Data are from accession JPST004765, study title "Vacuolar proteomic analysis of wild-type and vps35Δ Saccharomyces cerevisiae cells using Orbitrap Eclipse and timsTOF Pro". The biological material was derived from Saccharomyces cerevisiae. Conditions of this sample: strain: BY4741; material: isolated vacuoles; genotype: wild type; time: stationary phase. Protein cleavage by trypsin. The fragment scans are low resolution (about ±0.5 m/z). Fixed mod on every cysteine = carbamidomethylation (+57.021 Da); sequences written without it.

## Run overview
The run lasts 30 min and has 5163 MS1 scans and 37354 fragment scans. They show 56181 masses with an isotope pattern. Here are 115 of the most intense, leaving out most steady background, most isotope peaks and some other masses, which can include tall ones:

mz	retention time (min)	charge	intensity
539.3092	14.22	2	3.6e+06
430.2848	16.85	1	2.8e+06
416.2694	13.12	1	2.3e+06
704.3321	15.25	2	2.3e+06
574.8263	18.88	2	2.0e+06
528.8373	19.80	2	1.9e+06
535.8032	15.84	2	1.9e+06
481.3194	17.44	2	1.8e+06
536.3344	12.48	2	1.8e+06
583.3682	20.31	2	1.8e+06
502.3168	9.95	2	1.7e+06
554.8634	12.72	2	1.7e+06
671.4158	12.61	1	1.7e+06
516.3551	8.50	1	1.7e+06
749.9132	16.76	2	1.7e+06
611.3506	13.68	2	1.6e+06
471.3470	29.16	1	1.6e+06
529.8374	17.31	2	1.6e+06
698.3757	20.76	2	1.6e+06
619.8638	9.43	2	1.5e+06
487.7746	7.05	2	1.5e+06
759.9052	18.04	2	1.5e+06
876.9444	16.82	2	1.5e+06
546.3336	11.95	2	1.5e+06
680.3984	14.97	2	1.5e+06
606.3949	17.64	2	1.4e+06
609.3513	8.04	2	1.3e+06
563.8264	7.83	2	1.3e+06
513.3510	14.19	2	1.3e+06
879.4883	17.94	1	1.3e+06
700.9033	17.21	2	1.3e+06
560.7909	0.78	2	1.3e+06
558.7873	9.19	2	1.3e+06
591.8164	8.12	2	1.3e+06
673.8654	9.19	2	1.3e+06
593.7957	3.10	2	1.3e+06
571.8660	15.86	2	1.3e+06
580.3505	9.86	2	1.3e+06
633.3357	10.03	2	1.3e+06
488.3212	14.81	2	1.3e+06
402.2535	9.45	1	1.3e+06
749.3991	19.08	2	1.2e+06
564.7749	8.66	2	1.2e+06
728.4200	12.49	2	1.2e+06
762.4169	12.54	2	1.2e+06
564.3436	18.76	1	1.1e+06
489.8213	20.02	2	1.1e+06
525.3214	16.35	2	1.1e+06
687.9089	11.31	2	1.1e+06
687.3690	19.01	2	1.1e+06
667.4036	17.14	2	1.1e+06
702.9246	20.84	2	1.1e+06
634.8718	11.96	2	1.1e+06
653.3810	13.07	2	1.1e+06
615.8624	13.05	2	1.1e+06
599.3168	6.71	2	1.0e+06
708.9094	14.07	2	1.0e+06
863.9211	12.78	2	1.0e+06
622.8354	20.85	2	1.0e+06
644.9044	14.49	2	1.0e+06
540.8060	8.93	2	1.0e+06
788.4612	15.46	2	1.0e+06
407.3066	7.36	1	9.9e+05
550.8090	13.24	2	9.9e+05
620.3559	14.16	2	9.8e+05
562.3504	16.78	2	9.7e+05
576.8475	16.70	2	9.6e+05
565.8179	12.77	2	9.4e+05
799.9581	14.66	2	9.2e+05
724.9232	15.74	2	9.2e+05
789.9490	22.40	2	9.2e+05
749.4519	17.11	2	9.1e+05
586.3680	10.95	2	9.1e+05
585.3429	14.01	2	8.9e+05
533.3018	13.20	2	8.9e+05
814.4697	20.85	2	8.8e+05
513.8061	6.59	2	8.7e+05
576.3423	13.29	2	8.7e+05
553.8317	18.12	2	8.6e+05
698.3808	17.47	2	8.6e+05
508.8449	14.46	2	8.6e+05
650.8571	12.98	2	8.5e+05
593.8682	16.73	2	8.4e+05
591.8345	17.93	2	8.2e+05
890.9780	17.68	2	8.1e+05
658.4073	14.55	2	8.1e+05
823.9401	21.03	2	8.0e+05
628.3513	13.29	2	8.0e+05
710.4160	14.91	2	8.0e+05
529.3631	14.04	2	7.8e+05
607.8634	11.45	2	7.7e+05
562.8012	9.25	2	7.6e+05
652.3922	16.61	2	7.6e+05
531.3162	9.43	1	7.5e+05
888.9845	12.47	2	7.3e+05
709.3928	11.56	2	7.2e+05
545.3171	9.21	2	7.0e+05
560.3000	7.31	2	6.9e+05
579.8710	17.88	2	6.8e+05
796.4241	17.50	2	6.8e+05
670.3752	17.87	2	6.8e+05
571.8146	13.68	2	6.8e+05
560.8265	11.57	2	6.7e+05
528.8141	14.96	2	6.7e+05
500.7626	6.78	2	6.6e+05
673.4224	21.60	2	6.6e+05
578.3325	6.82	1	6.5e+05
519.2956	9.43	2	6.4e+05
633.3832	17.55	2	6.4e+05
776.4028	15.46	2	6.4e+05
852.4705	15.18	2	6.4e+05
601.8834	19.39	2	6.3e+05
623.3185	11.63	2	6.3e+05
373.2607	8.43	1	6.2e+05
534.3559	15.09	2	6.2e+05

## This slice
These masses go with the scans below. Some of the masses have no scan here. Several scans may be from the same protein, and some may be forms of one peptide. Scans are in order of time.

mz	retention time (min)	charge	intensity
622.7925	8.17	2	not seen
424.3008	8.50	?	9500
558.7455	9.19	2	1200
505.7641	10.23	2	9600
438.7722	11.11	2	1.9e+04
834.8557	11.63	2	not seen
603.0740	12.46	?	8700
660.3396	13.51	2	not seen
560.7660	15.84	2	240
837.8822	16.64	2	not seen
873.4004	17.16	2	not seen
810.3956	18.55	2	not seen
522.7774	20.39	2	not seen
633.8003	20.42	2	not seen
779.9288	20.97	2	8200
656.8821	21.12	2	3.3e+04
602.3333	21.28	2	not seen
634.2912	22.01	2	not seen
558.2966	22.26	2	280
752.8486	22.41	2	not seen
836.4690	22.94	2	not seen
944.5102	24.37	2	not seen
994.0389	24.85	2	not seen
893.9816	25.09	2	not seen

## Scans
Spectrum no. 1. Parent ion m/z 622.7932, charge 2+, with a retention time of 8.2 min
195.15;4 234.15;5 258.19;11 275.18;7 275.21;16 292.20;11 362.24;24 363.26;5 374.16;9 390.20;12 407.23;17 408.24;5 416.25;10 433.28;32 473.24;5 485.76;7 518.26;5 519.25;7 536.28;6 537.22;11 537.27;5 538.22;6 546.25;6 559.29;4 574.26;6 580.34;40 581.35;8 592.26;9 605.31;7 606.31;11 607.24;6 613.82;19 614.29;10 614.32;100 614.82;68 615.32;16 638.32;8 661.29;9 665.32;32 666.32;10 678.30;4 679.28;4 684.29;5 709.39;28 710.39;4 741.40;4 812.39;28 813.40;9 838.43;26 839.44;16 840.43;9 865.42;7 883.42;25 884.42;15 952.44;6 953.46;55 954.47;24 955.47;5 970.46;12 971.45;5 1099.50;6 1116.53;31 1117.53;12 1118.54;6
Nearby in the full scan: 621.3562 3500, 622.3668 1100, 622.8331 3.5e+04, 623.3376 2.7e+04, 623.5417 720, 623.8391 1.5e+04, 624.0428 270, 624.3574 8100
Best hit: KYDEEFASQK (99%)
Protein: Carboxypeptidase Y (PRC1, P00729)
Fragment annotation:
mz,ion
258.19,y2-NH3
275.21,y2 or b2-NH3
292.20,b2
362.24,y3
363.26,y3 isotope
390.20,b3-NH3
407.23,b3
408.24,b3 isotope
416.25,y4-NH3
433.28,y4
485.76,b8 2+
518.26,b4-H2O
519.25,b4-NH3
536.28,b4
580.34,y5
581.35,y5 isotope
613.82,prec-H2O 2+
665.32,b5
666.32,b5 isotope
709.39,y6
710.39,y6 isotope
812.39,b6
813.40,b6 isotope
838.43,y7
839.44,y7 isotope
865.42,b7-H2O
883.42,b7
884.42,b7 isotope
952.44,b8-H2O
953.46,y8
954.47,y8 isotope
970.46,b8
971.45,b8 isotope
1099.50,y9-NH3
1116.53,y9
1117.53,y9 isotope

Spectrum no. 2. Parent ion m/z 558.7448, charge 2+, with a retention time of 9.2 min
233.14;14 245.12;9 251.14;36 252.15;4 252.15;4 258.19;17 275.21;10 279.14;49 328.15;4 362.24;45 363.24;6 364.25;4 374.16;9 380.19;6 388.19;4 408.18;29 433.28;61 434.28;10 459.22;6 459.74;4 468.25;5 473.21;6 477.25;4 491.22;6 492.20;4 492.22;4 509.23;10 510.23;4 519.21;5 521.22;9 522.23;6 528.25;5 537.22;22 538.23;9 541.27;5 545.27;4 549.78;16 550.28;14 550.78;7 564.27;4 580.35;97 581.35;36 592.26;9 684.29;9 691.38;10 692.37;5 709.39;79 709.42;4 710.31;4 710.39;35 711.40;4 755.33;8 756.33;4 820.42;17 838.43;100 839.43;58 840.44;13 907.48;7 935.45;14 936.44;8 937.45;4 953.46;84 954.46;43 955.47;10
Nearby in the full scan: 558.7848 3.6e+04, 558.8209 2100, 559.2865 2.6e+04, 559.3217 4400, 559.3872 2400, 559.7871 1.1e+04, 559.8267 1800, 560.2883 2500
Compared with scan 1, the neutral mass is about 128.10 Da lighter. Shared peaks include that scan's y3, y4, y5, y6, y7 and y8. Shifted by that mass: that scan's b3 to 279.14 (b2 here), b4 to 408.18 (b3 here), b5 to 537.22 (b4 here), b6 to 684.29 (b5 here), b7 to 755.33 (b6 here).
Best hit: YDEEFASQK (99%)
Protein: Carboxypeptidase Y (PRC1, P00729)
Fragment annotation:
mz,ion
251.14,a2
258.19,y2-NH3
275.21,y2
279.14,b2
362.24,y3
363.24,y3 isotope
380.19,a3
408.18,b3
433.28,y4
434.28,y4 isotope
477.25,y8 2+
509.23,a4
519.21,b4-H2O
537.22,b4
538.23,b4 isotope
549.78,prec-H2O 2+
580.35,y5
581.35,y5 isotope
684.29,b5
691.38,y6-H2O
709.39,y6
755.33,b6
756.33,b6 isotope
820.42,y7-H2O
838.43,y7
839.43,y7 isotope
935.45,y8-H2O
953.46,y8
954.46,y8 isotope

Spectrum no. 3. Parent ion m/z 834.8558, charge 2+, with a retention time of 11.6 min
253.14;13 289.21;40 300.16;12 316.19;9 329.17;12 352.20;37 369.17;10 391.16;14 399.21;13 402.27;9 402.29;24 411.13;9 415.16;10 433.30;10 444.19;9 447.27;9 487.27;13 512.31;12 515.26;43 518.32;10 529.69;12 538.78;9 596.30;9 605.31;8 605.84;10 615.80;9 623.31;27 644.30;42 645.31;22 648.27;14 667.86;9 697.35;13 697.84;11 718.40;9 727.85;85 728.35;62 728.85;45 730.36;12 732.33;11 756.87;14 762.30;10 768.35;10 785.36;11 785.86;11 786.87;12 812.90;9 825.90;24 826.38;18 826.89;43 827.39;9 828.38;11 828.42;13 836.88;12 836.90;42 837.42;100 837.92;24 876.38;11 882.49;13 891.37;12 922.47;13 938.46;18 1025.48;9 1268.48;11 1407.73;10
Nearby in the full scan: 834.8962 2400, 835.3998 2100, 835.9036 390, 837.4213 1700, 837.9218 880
Best hit: VDHYESCNFDINR (99%)
Protein: Carboxypeptidase Y (PRC1, P00729)
Fragment annotation:
mz,ion
289.21,y2
352.20,b3
402.29,y3
487.27,a4
515.26,b4
644.30,b5
645.31,b5 isotope
727.85,y11 2+
785.36,y12 2+
825.90,prec-H2O 2+
891.37,b7
938.46,y7
1025.48,y8

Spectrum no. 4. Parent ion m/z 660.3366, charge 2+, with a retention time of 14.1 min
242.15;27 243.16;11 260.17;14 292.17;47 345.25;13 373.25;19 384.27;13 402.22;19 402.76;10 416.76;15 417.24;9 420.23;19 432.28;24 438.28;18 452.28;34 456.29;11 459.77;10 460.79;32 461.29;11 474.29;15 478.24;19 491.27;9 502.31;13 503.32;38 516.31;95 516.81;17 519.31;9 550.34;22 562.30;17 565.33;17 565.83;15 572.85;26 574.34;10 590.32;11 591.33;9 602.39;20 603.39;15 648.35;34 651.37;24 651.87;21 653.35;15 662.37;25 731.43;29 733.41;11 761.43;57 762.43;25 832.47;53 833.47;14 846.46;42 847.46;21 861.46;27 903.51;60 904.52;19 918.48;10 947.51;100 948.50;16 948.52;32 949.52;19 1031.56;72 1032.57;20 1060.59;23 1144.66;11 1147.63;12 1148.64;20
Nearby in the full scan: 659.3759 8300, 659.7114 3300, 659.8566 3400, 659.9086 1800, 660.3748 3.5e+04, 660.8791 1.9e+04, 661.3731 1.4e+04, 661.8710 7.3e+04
Best hit: TASITDEVAGEVK (99%)
Protein: Carboxypeptidase Y (PRC1, P00729)
Fragment annotation:
mz,ion
242.15,b3-H2O
260.17,b3
345.25,a4
373.25,b4
432.28,y4
456.29,b5-H2O
474.29,b5
503.32,y5
574.34,y11 2+
602.39,y6
651.37,prec-H2O 2+
731.43,y7
846.46,y8
847.46,y8 isotope
947.51,y9
948.50,y9 isotope
1060.59,y10
1147.63,y11

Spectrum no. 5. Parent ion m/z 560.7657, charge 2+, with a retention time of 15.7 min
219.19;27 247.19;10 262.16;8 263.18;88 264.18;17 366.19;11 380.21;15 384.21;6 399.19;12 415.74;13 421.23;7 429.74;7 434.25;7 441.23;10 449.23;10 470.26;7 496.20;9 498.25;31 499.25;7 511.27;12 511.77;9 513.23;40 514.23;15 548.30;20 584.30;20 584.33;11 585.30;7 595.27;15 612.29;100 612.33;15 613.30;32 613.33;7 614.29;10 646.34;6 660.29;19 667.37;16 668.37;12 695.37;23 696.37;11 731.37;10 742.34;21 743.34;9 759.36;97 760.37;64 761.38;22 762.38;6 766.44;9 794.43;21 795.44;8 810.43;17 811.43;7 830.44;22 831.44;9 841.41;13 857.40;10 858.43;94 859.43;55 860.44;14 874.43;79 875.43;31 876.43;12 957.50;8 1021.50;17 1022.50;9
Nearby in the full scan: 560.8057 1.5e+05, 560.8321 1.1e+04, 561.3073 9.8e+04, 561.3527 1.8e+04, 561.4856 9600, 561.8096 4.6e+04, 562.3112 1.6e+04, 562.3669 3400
Best hit: VFNGGHM(+15.99)VPF (99%)
Protein: Carboxypeptidase Y (PRC1, P00729)
Fragment annotation:
mz,ion
219.19,a2
247.19,b2
263.18,y2
429.74,b8 2+
511.27,y9 2+
584.30,a6
595.27,b6-NH3
612.29,b6
646.34,y5
731.37,a7
742.34,b7-NH3
743.34,b7-NH3 isotope
759.36,b7
760.37,y7
761.38,y7 isotope
830.44,a8
841.41,b8-NH3
857.40,y8-NH3
858.43,b8
859.43,b8 isotope
874.43,y8
875.43,y8 isotope
1021.50,y9
1022.50,y9 isotope

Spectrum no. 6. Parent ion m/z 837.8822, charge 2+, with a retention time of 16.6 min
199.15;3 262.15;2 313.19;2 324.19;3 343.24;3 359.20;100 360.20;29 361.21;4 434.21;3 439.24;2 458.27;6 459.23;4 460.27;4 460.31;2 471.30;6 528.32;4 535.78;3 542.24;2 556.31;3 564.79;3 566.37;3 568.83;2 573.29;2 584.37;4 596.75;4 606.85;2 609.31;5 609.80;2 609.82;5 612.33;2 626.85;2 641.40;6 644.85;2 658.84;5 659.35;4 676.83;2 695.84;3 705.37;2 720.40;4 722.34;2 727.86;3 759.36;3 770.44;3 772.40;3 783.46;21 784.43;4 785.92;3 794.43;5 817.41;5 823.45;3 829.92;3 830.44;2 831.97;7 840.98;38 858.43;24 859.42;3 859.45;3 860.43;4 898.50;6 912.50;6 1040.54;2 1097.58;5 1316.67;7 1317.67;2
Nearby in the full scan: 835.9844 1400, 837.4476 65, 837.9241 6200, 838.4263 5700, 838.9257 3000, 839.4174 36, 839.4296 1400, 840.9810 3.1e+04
Compared with scan 5, the neutral mass is about 554.23 Da heavier. The peaks in common include scan 5's b6, b7 and b8. Moved by the same mass: scan 5's y2 to 817.41 (y7 here).
Best hit: VFNGGHM(+15.99)VPFDVPEN (99%)
Protein: Carboxypeptidase Y (PRC1, P00729)
Fragment annotation:
mz,ion
262.15,y2
343.24,b3-H2O
359.20,y3
360.20,y3 isotope
361.21,b3
556.31,y5-NH3
573.29,y5
584.37,a6
612.33,b6
720.40,y6
759.36,b7
817.41,y7
830.44,a8
858.43,b8
859.42,b8 isotope
898.50,y8-H2O
1316.67,b12
1317.67,b12 isotope

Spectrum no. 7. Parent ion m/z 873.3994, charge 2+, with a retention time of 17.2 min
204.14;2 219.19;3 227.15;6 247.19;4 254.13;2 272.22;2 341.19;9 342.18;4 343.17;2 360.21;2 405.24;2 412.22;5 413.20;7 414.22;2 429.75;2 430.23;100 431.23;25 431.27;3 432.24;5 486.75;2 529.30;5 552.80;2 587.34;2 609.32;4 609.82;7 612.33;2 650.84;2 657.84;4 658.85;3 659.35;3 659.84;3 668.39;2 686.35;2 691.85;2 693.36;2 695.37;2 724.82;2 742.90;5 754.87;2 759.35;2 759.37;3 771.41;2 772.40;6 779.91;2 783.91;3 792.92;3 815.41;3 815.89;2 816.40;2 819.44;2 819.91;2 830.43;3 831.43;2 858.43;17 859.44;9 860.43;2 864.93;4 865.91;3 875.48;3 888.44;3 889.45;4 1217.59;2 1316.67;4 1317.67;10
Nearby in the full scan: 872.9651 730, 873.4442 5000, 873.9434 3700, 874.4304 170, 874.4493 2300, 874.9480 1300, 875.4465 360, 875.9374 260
Compared with scan 6, this peptide measures about 71.03 Da heavier. Recurring here: that scan's b6, b7, b8 and b12. Shifted by that mass: that scan's y3 to 430.23 (y4 here), y7 to 888.44 (y8 here).
Best hit: VFNGGHM(+15.99)VPFDVPENA (99%)
Protein: Carboxypeptidase Y (PRC1, P00729)
Fragment annotation:
mz,ion
204.14,y2
219.19,a2
247.19,b2
412.22,y4-H2O
413.20,y4-NH3
414.22,y4-NH3 isotope
430.23,y4
431.23,y4 isotope
529.30,y5
612.33,b6
693.36,y13 2+
759.37,b7
830.43,a8
858.43,b8
859.44,b8 isotope
888.44,y8
1217.59,b11
1316.67,b12

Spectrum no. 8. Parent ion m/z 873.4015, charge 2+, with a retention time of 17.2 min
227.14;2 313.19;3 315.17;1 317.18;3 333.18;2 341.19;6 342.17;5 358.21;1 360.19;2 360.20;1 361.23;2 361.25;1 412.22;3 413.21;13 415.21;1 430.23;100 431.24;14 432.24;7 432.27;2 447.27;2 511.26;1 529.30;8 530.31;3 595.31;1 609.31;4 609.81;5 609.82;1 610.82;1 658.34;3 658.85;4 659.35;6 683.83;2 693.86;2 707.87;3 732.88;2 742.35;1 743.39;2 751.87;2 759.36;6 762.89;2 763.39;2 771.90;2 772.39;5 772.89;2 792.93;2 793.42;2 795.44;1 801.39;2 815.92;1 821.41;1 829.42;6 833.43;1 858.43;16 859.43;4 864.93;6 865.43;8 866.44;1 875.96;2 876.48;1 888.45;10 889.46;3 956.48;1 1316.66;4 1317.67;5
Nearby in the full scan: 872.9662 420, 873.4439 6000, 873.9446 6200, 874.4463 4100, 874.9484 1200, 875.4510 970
Same precursor as scan 7 and at about the same time. The peaks in common include scan 7's b7, b8, b12, y4, y5 and y8.
Best hit: VFNGGHM(+15.99)VPFDVPENA (90%)
Protein: Carboxypeptidase Y (PRC1, P00729)
Fragment annotation:
mz,ion
361.23,b3
412.22,y4-H2O
413.21,y4-NH3
430.23,y4
431.24,y4 isotope
447.27,a5
529.30,y5
530.31,y5 isotope
609.31,b11 2+
658.85,b12 2+
759.36,b7
771.90,b14 2+
858.43,b8
859.43,b8 isotope
888.45,y8
889.46,y8 isotope
1316.66,b12

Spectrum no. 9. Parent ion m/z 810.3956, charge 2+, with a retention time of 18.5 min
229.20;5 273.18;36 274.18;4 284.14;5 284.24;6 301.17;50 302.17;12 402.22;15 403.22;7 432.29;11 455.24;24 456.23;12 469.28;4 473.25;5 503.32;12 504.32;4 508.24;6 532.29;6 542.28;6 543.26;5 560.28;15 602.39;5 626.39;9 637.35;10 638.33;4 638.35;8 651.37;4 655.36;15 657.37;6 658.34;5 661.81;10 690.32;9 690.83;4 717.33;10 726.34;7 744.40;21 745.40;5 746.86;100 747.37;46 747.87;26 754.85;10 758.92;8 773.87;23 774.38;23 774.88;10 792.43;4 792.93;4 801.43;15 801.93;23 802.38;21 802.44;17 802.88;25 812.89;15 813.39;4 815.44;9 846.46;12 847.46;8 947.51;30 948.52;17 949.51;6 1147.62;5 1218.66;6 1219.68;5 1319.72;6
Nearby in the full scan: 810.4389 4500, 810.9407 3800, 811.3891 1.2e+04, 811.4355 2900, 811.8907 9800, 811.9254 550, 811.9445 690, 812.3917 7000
Against scan 4, this peptide measures about 300.12 Da heavier. Shared peaks include scan 4's y4, y5, y6, y8, y9 and y11. Moved by the same mass: that scan's b3 to 560.28 (b5 here), b5 to 774.38 (b7 here).
Best hit: NWTASITDEVAGEVK (99%)
Protein: Carboxypeptidase Y (PRC1, P00729)
Fragment annotation:
mz,ion
229.20,y2-NH3
273.18,a2
284.24,b2-NH3
301.17,b2
402.22,b3
432.29,y4
455.24,b4-H2O
473.25,b4
503.32,y5
504.32,y5 isotope
532.29,a5
542.28,b5-H2O
560.28,b5
602.39,y6
651.37,y13-H2O 2+
655.36,b6-H2O
744.40,y14-H2O 2+
774.38,b7
801.43,prec-H2O 2+
802.38,prec-NH3 2+
846.46,y8
847.46,y8 isotope
947.51,y9
948.52,y9 isotope
1147.62,y11
1218.66,y12
1219.68,y12 isotope
1319.72,y13

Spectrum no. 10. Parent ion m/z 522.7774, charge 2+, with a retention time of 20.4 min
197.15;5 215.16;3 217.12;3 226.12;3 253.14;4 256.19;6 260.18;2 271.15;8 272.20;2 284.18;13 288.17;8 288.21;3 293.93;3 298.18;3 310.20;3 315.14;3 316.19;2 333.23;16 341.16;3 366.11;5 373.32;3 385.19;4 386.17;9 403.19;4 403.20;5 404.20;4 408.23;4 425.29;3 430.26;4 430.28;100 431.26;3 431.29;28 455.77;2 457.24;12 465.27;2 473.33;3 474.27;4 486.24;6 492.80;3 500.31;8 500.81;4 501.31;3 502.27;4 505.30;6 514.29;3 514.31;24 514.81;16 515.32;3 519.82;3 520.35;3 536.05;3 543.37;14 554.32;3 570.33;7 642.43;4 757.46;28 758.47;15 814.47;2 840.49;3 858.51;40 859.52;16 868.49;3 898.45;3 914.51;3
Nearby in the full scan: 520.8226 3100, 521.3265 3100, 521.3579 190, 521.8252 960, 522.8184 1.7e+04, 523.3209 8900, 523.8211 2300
Best hit: WTDVLPWK (99%)
Protein: Carboxypeptidase Y (PRC1, P00729)
Fragment annotation:
mz,ion
260.18,a2
288.17,b2
333.23,y2
385.19,b3-H2O
386.17,b3-NH3
403.20,b3
430.28,y3
431.26,y3 isotope
474.27,a4
502.27,b4
543.37,y4
642.43,y5
757.46,y6
758.47,y6 isotope
840.49,y7-H2O
858.51,y7
859.52,y7 isotope
898.45,b7

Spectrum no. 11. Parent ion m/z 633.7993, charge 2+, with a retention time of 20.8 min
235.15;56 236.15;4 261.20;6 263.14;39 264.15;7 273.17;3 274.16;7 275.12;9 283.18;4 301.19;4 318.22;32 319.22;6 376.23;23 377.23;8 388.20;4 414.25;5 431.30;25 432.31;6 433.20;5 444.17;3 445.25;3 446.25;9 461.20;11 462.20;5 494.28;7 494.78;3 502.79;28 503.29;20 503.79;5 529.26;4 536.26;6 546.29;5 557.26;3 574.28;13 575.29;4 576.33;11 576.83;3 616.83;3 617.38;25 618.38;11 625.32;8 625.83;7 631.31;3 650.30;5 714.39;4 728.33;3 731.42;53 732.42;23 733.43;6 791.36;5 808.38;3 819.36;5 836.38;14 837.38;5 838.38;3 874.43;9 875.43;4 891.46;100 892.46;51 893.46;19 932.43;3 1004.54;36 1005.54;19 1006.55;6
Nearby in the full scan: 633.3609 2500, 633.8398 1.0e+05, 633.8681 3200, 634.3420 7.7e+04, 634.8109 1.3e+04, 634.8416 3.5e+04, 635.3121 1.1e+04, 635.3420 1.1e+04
Best hit: DFICNWLGNK (99%)
Protein: Carboxypeptidase Y (PRC1, P00729)
Fragment annotation:
mz,ion
235.15,a2
261.20,y2
263.14,b2
301.19,y3-NH3
318.22,y3
376.23,b3
377.23,b3 isotope
414.25,y4-NH3
431.30,y4
432.31,y4 isotope
446.25,y7 2+
502.79,y8 2+
536.26,b4
576.33,y9 2+
617.38,y5
618.38,y5 isotope
650.30,b5
714.39,y6-NH3
731.42,y6
732.42,y6 isotope
808.38,a6
819.36,b6-NH3
836.38,b6
837.38,b6 isotope
874.43,y7-NH3
875.43,y7-NH3 isotope
891.46,y7
892.46,y7 isotope
932.43,b7-NH3
1004.54,y8
1005.54,y8 isotope

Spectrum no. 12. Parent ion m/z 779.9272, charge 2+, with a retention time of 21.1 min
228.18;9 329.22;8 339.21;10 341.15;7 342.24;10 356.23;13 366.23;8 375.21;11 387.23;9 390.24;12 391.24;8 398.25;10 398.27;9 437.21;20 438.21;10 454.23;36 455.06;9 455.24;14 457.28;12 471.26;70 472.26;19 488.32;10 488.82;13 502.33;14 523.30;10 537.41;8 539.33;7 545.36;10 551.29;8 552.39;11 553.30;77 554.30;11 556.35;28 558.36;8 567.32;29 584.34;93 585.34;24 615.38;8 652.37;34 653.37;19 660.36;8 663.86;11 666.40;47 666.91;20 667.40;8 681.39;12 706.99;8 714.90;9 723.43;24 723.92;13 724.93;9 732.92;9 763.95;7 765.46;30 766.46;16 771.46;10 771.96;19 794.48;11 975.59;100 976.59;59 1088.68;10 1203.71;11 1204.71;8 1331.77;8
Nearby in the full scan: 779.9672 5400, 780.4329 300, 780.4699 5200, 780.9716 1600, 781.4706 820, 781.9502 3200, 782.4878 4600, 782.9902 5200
Best hit: LNQDLPILVYAGDK (99%)
Protein: Carboxypeptidase Y (PRC1, P00729)
Fragment annotation:
mz,ion
228.18,b2
339.21,b3-NH3
356.23,b3
390.24,y4
454.23,b4-NH3
455.06,b4-NH3 isotope
471.26,b4
472.26,b4 isotope
488.32,y9 2+
553.30,y5
554.30,y5 isotope
556.35,a5
567.32,b5-NH3
584.34,b5
585.34,b5 isotope
652.37,y6
666.40,y12 2+
681.39,b6
723.43,y13 2+
765.46,y7
766.46,y7 isotope
794.48,b7
975.59,y9
976.59,y9 isotope
1088.68,y10
1203.71,y11
1204.71,y11 isotope
1331.77,y12

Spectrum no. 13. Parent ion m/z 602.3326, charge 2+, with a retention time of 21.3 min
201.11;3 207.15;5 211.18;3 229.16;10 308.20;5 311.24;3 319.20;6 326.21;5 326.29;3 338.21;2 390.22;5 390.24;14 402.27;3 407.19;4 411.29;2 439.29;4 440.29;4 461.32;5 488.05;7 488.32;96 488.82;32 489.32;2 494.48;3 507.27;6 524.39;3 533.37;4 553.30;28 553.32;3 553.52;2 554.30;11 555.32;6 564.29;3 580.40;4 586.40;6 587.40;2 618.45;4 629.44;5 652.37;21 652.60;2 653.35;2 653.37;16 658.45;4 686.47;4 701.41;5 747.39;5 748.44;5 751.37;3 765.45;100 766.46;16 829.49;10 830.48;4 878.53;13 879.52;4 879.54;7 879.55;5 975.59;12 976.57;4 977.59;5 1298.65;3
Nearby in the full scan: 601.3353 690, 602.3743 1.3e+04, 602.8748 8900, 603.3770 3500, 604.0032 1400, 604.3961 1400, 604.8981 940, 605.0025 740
Compared with scan 12, the neutral mass is about 355.19 Da lighter. The peaks in common include that scan's y4, y5, y6, y7, y9 and y9 2+. Moved by the same mass: that scan's b5 to 229.16 (b2 here), b6 to 326.21 (b3 here), b7 to 439.29 (b4 here).
Best hit: DLPILVYAGDK (99%)
Protein: Carboxypeptidase Y (PRC1, P00729)
Fragment annotation:
mz,ion
201.11,a2
211.18,b2-H2O
229.16,b2
308.20,b3-H2O
319.20,y3
326.21,b3
390.24,y4
411.29,a4
439.29,b4
488.32,y9 2+
524.39,a5
553.30,y5
652.37,y6
747.39,y7-H2O
748.44,y7-NH3
765.45,y7
766.46,y7 isotope
878.53,y8
879.52,y8 isotope
975.59,y9
976.57,y9 isotope

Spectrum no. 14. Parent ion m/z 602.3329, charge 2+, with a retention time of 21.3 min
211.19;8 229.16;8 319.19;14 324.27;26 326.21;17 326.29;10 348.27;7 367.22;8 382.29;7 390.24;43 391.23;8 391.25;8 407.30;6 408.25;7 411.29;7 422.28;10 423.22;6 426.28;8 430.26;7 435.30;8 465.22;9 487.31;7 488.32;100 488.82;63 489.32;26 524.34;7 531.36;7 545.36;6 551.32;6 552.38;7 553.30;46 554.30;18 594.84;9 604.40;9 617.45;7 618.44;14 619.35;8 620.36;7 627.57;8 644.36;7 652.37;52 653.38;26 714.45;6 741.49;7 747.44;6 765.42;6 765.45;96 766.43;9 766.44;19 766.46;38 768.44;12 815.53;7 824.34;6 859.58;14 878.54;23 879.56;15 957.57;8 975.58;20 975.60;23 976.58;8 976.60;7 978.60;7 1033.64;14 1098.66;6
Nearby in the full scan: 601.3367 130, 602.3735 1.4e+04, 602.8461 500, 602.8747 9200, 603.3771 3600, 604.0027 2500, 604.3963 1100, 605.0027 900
Same precursor as scan 13 and at about the same time. The peaks in common include scan 13's y3, y4, y5, y6, y7, y8, y9 and y9 2+.
Best hit: DLPILVYAGDK (99%)
Protein: Carboxypeptidase Y (PRC1, P00729)
Fragment annotation:
mz,ion
211.19,b2-H2O
229.16,b2
319.19,y3
326.21,b3
390.24,y4
391.23,y4 isotope
411.29,a4
422.28,b4-NH3
488.32,y9 2+
524.34,a5
552.38,b5
553.30,y5
554.30,y5 isotope
652.37,y6
653.38,y6 isotope
747.44,y7-H2O
765.45,y7
766.43,y7 isotope
878.54,y8
879.56,y8 isotope
957.57,y9-H2O
975.60,y9
976.58,y9 isotope

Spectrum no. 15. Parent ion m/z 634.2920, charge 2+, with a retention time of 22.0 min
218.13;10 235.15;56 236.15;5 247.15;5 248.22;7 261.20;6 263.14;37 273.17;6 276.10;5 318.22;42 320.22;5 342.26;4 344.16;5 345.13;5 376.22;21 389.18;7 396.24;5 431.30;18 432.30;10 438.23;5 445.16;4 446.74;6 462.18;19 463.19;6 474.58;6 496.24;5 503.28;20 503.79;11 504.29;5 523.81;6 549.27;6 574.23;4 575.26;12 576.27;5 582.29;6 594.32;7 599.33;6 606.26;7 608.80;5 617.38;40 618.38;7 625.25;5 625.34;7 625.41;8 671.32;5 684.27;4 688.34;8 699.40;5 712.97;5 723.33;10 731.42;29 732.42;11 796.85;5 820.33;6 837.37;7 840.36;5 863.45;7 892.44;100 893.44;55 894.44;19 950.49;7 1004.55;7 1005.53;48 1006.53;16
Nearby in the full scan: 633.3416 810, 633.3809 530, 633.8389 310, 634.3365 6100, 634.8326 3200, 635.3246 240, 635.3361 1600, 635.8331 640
Compared with scan 11, the neutral mass is about 0.99 Da heavier. Shared peaks include that scan's b2, b3, y2, y3, y4, y5, y7 2+ and y8 2+.
Best hit: DFICN(+0.98)WLGNK (99%)
Protein: Carboxypeptidase Y (PRC1, P00729)
Fragment annotation:
mz,ion
235.15,a2
261.20,y2
263.14,b2
318.22,y3
376.22,b3
431.30,y4
446.74,y7 2+
503.28,y8 2+
599.33,y5-H2O
617.38,y5
618.38,y5 isotope
625.34,prec-H2O 2+
732.42,y6
820.33,b6-NH3
837.37,b6
892.44,y7
893.44,y7 isotope
950.49,b7
1005.53,y8
1006.53,y8 isotope

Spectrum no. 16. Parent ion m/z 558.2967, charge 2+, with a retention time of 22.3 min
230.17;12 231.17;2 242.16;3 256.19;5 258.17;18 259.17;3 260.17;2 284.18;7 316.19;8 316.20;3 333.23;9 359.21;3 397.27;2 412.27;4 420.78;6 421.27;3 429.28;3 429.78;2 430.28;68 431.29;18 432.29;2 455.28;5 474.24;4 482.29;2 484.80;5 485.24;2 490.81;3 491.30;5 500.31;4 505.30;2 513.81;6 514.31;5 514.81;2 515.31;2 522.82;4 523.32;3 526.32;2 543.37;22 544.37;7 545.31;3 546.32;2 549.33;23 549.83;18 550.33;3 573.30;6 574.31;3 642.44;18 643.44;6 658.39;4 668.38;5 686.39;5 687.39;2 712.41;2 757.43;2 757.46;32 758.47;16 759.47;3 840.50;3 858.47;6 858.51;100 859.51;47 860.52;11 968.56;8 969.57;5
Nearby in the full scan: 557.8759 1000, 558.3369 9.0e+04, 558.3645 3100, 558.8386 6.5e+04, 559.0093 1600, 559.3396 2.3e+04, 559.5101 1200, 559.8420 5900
Relative to scan 10, this peptide measures about 71.04 Da heavier. Shared peaks include that scan's y2, y3, y4, y5, y6 and y7. Moved by the same mass: scan 10's b2 to 359.21 (b3 here), b3 to 474.24 (b4 here), b4 to 573.30 (b5 here), b7 to 969.57 (b8 here).
Best hit: AWTDVLPWK (99%)
Protein: Carboxypeptidase Y (PRC1, P00729)
Fragment annotation:
mz,ion
230.17,a2
258.17,b2
316.19,y2-NH3
333.23,y2
359.21,b3
412.27,y3-H2O
429.78,y7 2+
430.28,y3
431.29,y3 isotope
474.24,b4
522.82,y8 2+
526.32,y4-NH3
543.37,y4
544.37,y4 isotope
549.33,prec-H2O 2+
573.30,b5
574.31,b5 isotope
642.44,y5
643.44,y5 isotope
658.39,a6
668.38,b6-H2O
686.39,b6
687.39,b6 isotope
757.46,y6
758.47,y6 isotope
840.50,y7-H2O
858.51,y7
859.51,y7 isotope
969.57,b8

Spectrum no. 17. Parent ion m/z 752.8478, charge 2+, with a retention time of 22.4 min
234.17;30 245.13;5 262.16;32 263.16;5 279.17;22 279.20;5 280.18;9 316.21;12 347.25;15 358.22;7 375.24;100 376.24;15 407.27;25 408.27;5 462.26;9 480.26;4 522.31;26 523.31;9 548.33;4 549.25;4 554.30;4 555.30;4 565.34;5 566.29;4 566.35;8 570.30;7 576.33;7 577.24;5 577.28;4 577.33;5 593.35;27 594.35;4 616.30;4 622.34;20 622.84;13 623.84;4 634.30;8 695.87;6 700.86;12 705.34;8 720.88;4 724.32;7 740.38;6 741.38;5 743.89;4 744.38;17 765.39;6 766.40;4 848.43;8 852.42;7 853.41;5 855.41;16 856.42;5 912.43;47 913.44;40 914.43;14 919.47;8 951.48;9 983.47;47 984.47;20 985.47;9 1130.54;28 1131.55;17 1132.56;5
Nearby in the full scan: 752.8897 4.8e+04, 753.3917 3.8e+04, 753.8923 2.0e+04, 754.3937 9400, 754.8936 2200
Best hit: NFLFAGDWM(+15.99)KPY (99%)
Protein: Carboxypeptidase Y (PRC1, P00729)
Fragment annotation:
mz,ion
234.17,a2
245.13,b2-NH3
262.16,b2
279.17,y2
347.25,a3
358.22,b3-NH3
375.24,b3
376.24,b3 isotope
407.27,y3
408.27,y3 isotope
522.31,b4
523.31,b4 isotope
554.30,y4
565.34,a5
576.33,b5-NH3
593.35,b5
594.35,b5 isotope
622.34,y10 2+ or a6
695.87,y11 2+
740.38,y5
743.89,prec-H2O 2+
765.39,b7
855.41,y6
856.42,y6 isotope
912.43,y7
951.48,b8
983.47,y8
984.47,y8 isotope
1130.54,y9
1131.55,y9 isotope

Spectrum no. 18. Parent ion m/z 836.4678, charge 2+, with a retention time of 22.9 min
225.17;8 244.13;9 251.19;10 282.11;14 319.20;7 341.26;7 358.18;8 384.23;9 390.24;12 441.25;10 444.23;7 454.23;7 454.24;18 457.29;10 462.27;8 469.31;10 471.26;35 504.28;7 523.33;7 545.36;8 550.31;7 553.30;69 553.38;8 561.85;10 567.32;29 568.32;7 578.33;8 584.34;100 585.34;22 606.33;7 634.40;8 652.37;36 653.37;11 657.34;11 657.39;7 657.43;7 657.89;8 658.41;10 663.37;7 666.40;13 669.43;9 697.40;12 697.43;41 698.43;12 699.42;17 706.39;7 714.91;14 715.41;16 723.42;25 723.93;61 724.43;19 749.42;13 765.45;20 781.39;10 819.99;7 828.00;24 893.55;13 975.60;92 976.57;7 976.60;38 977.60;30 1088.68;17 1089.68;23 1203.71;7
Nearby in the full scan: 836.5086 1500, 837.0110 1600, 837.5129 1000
Against scan 12, the neutral mass is about 113.08 Da heavier. The peaks in common include that scan's y5, y6, y7, y9, y10, y11, y12 2+ and y13 2+. Moved by the same mass: that scan's b2 to 341.26 (b3 here), b3 to 469.31 (b4 here), b4 to 584.34 (b5 here), b5 to 697.43 (b6 here).
Best hit: LLNQDLPILVYAGDK (99%)
Protein: Carboxypeptidase Y (PRC1, P00729)
Fragment annotation:
mz,ion
244.13,y2-H2O
319.20,y3
341.26,b3
390.24,y4
441.25,a4
469.31,b4
553.30,y5
567.32,b5-NH3
568.32,b5-NH3 isotope
584.34,b5
585.34,b5 isotope
634.40,y6-H2O
652.37,y6
653.37,y6 isotope
657.39,y12-H2O 2+
666.40,y12 2+
669.43,a6
697.43,b6
698.43,b6 isotope
723.42,y13 2+
765.45,y7
975.60,y9
976.57,y9 isotope
1088.68,y10
1203.71,y11

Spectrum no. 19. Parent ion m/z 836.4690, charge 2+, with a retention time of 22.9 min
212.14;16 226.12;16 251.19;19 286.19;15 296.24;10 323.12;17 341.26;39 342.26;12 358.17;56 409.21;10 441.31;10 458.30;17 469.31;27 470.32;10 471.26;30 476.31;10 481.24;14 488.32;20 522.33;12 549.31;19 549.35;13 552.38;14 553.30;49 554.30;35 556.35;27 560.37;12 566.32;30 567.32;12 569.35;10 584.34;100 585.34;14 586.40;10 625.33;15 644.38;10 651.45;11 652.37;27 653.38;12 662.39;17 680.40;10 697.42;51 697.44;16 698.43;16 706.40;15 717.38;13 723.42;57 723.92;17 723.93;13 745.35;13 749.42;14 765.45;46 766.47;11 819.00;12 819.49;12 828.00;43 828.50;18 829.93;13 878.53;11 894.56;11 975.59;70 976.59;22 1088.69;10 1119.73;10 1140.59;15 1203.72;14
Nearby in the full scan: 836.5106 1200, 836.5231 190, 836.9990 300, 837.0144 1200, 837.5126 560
Same precursor as scan 18 and at about the same time. Recurring here: that scan's b6, y5, y6, y7, y9, y10, y11 and y13 2+.
Best hit: LLNQDLPILVYAGDK (99%)
Protein: Carboxypeptidase Y (PRC1, P00729)
Fragment annotation:
mz,ion
341.26,b3
441.31,a4
469.31,b4
470.32,b4 isotope
488.32,y9 2+
553.30,y5
556.35,a5
566.32,b5-H2O
584.34,b5
585.34,b5 isotope
652.37,y6
653.38,y6 isotope
680.40,b6-NH3
697.42,b6
723.42,y13 2+
765.45,y7
766.47,y7 isotope
878.53,y8
975.59,y9
976.59,y9 isotope
1088.69,y10
1119.73,b10
1203.72,y11

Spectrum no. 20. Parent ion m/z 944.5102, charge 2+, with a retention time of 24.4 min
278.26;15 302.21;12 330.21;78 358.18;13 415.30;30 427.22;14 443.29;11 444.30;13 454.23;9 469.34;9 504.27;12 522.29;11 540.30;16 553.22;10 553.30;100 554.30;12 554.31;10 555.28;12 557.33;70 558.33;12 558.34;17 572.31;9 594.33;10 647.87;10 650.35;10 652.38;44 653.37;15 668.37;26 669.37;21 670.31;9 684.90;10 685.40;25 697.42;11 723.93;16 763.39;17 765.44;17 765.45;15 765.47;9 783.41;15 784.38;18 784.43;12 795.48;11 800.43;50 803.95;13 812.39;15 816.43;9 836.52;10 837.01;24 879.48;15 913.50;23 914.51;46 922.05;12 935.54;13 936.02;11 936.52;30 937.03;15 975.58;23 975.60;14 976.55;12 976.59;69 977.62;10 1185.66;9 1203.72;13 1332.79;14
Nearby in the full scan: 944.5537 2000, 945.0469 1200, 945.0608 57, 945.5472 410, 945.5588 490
Compared with scan 19, this peptide measures about 216.08 Da heavier. Shared peaks include scan 19's y5, y6, y7, y9 and y11. Moved by the same mass: scan 19's b3 to 557.33 (b5 here), b4 to 685.40 (b6 here), b5 to 800.43 (b7 here), b6 to 913.50 (b8 here).
Best hit: TDLLNQDLPILVYAGDK (99%)
Protein: Carboxypeptidase Y (PRC1, P00729)
Fragment annotation:
mz,ion
302.21,a3 or y3-NH3
330.21,b3
415.30,a4
443.29,b4
540.30,b5-NH3
553.30,y5
554.30,y5 isotope
557.33,b5
558.33,b5 isotope
652.38,y6
653.37,y6 isotope
668.37,b6-NH3
685.40,b6
765.44,y7
783.41,b7-NH3
800.43,b7
836.52,y15 2+
913.50,b8
935.54,prec-H2O 2+
975.58,y9
1185.66,y11-H2O
1203.72,y11

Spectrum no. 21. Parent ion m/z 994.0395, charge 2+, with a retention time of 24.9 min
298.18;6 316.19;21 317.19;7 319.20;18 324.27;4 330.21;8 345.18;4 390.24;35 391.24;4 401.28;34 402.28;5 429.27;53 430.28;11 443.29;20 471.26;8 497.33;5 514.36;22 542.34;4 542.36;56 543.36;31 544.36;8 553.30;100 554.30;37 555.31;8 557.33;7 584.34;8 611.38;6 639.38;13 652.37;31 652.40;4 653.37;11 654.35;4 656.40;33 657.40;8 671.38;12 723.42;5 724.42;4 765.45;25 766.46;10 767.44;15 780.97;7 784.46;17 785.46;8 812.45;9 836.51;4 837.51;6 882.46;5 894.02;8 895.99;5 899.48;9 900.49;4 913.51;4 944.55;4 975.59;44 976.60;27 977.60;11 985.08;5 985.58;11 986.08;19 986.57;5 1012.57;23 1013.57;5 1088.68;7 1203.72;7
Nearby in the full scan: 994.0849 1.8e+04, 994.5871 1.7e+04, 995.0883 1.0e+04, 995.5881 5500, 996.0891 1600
Relative to scan 20, the neutral mass is about 99.06 Da heavier. Shared peaks include that scan's y5, y6, y7, y9, y11 and y15 2+. Moved by the same mass: that scan's b3 to 429.27 (b4 here), b4 to 542.36 (b5 here), b5 to 656.40 (b6 here), b6 to 784.46 (b7 here), b7 to 899.48 (b8 here).
Best hit: VTDLLNQDLPILVYAGDK (99%)
Protein: Carboxypeptidase Y (PRC1, P00729)
Fragment annotation:
mz,ion
298.18,b3-H2O
316.19,b3
319.20,y3
390.24,y4
391.24,y4 isotope
401.28,a4
429.27,b4
430.28,b4 isotope
514.36,a5
542.36,b5
553.30,y5
554.30,y5 isotope
639.38,b6-NH3
652.37,y6
656.40,b6
657.40,b6 isotope
723.42,y13 2+
765.45,y7
767.44,b7-NH3
784.46,b7
785.46,b7 isotope
836.51,y15 2+
882.46,b8-NH3
894.02,y16 2+
899.48,b8
900.49,b8 isotope
944.55,y17 2+
975.59,y9
976.60,y9 isotope
985.08,prec-H2O 2+
1012.57,b9
1013.57,b9 isotope
1088.68,y10
1203.72,y11

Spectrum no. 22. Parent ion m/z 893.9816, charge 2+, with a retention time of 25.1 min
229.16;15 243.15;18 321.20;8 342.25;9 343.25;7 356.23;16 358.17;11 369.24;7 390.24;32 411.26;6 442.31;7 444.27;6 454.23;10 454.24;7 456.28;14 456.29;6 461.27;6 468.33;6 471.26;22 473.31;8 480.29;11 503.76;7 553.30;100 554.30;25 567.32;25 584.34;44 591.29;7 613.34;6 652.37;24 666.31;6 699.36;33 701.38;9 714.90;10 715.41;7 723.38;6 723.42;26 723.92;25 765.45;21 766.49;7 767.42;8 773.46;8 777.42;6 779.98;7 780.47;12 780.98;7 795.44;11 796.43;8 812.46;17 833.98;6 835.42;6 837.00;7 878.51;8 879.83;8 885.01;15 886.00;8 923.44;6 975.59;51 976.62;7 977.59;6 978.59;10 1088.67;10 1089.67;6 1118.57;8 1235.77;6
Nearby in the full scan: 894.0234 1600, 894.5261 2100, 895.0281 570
Relative to scan 20, the neutral mass is about 101.06 Da lighter. The peaks in common include that scan's y5, y6, y7 and y9. Shifted by that mass: that scan's b3 to 229.16 (b2 here), b4 to 342.25 (b3 here), b5 to 456.28 (b4 here), b6 to 584.34 (b5 here), b7 to 699.36 (b6 here).
Best hit: DLLNQDLPILVYAGDK (99%)
Protein: Carboxypeptidase Y (PRC1, P00729)
Fragment annotation:
mz,ion
229.16,b2
342.25,b3
390.24,y4
456.28,b4
553.30,y5
554.30,y5 isotope
567.32,b5-NH3
584.34,b5
652.37,y6
666.31,y12 2+
699.36,b6
723.42,y13 2+
765.45,y7
766.49,y7 isotope
779.98,y14 2+
795.44,b7-NH3
812.46,b7
878.51,y8
885.01,prec-H2O 2+
975.59,y9
976.62,y9 isotope
1088.67,y10
1089.67,y10 isotope
1118.57,b10-NH3

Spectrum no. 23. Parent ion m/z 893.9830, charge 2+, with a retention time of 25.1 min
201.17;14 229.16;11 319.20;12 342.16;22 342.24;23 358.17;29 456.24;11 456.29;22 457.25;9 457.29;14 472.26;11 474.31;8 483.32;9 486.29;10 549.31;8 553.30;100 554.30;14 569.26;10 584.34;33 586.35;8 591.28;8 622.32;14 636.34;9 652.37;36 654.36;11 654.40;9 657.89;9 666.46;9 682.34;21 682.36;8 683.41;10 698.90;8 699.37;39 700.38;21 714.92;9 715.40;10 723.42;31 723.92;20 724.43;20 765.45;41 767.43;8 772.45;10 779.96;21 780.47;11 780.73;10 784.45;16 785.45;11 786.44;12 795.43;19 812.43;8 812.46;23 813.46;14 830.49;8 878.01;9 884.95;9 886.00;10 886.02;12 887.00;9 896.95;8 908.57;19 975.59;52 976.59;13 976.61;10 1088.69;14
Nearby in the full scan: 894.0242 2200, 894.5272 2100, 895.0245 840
The same precursor as scan 22 and at about the same time. Recurring here: scan 22's y5, y6, y7, y9, y10, y12 2+, y13 2+ and y14 2+.
Best hit: DLLNQDLPILVYAGDK (99%)
Protein: Carboxypeptidase Y (PRC1, P00729)
Fragment annotation:
mz,ion
201.17,a2
229.16,b2
319.20,y3
342.24,b3
456.29,b4
457.25,b4 isotope
553.30,y5
554.30,y5 isotope
584.34,b5
652.37,y6
666.46,y12 2+
682.34,b6-NH3
699.37,b6
700.38,b6 isotope
723.42,y13 2+
765.45,y7
779.96,y14 2+
784.45,a7
795.43,b7-NH3
812.46,b7
813.46,b7 isotope
884.95,prec-H2O 2+
975.59,y9
976.59,y9 isotope
1088.69,y10

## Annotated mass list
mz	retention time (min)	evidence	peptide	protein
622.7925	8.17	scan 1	KYDEEFASQK	PRC1
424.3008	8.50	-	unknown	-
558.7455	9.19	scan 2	YDEEFASQK	PRC1
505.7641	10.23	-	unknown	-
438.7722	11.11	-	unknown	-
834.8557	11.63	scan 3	VDHYESCNFDINR	PRC1
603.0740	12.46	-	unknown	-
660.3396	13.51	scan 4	TASITDEVAGEVK	PRC1
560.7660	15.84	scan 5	VFNGGHM(+15.99)VPF	PRC1
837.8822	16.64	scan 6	VFNGGHM(+15.99)VPFDVPEN	PRC1
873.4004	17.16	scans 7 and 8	VFNGGHM(+15.99)VPFDVPENA	PRC1
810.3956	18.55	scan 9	NWTASITDEVAGEVK	PRC1
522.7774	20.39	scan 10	WTDVLPWK	PRC1
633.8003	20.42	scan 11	DFICNWLGNK	PRC1
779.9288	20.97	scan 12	LNQDLPILVYAGDK	PRC1
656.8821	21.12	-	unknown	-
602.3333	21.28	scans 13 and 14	DLPILVYAGDK	PRC1
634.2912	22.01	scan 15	DFICN(+0.98)WLGNK	PRC1
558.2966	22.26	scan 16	AWTDVLPWK	PRC1
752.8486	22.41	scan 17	NFLFAGDWM(+15.99)KPY	PRC1
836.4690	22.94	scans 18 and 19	LLNQDLPILVYAGDK	PRC1
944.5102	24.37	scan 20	TDLLNQDLPILVYAGDK	PRC1
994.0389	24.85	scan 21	VTDLLNQDLPILVYAGDK	PRC1
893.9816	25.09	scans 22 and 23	DLLNQDLPILVYAGDK	PRC1

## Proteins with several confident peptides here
- Scans 1, 2, 3, 4, 5, 6, 7, 8, 9, 10, 11, 12, 13, 14, 15, 16, 17, 18, 19, 20, 21, 22 and 23: 18 peptides of Carboxypeptidase Y (PRC1, P00729). These scans cover residues 403-427, 431-476, 479-493 and 503-518 of its 532 residues.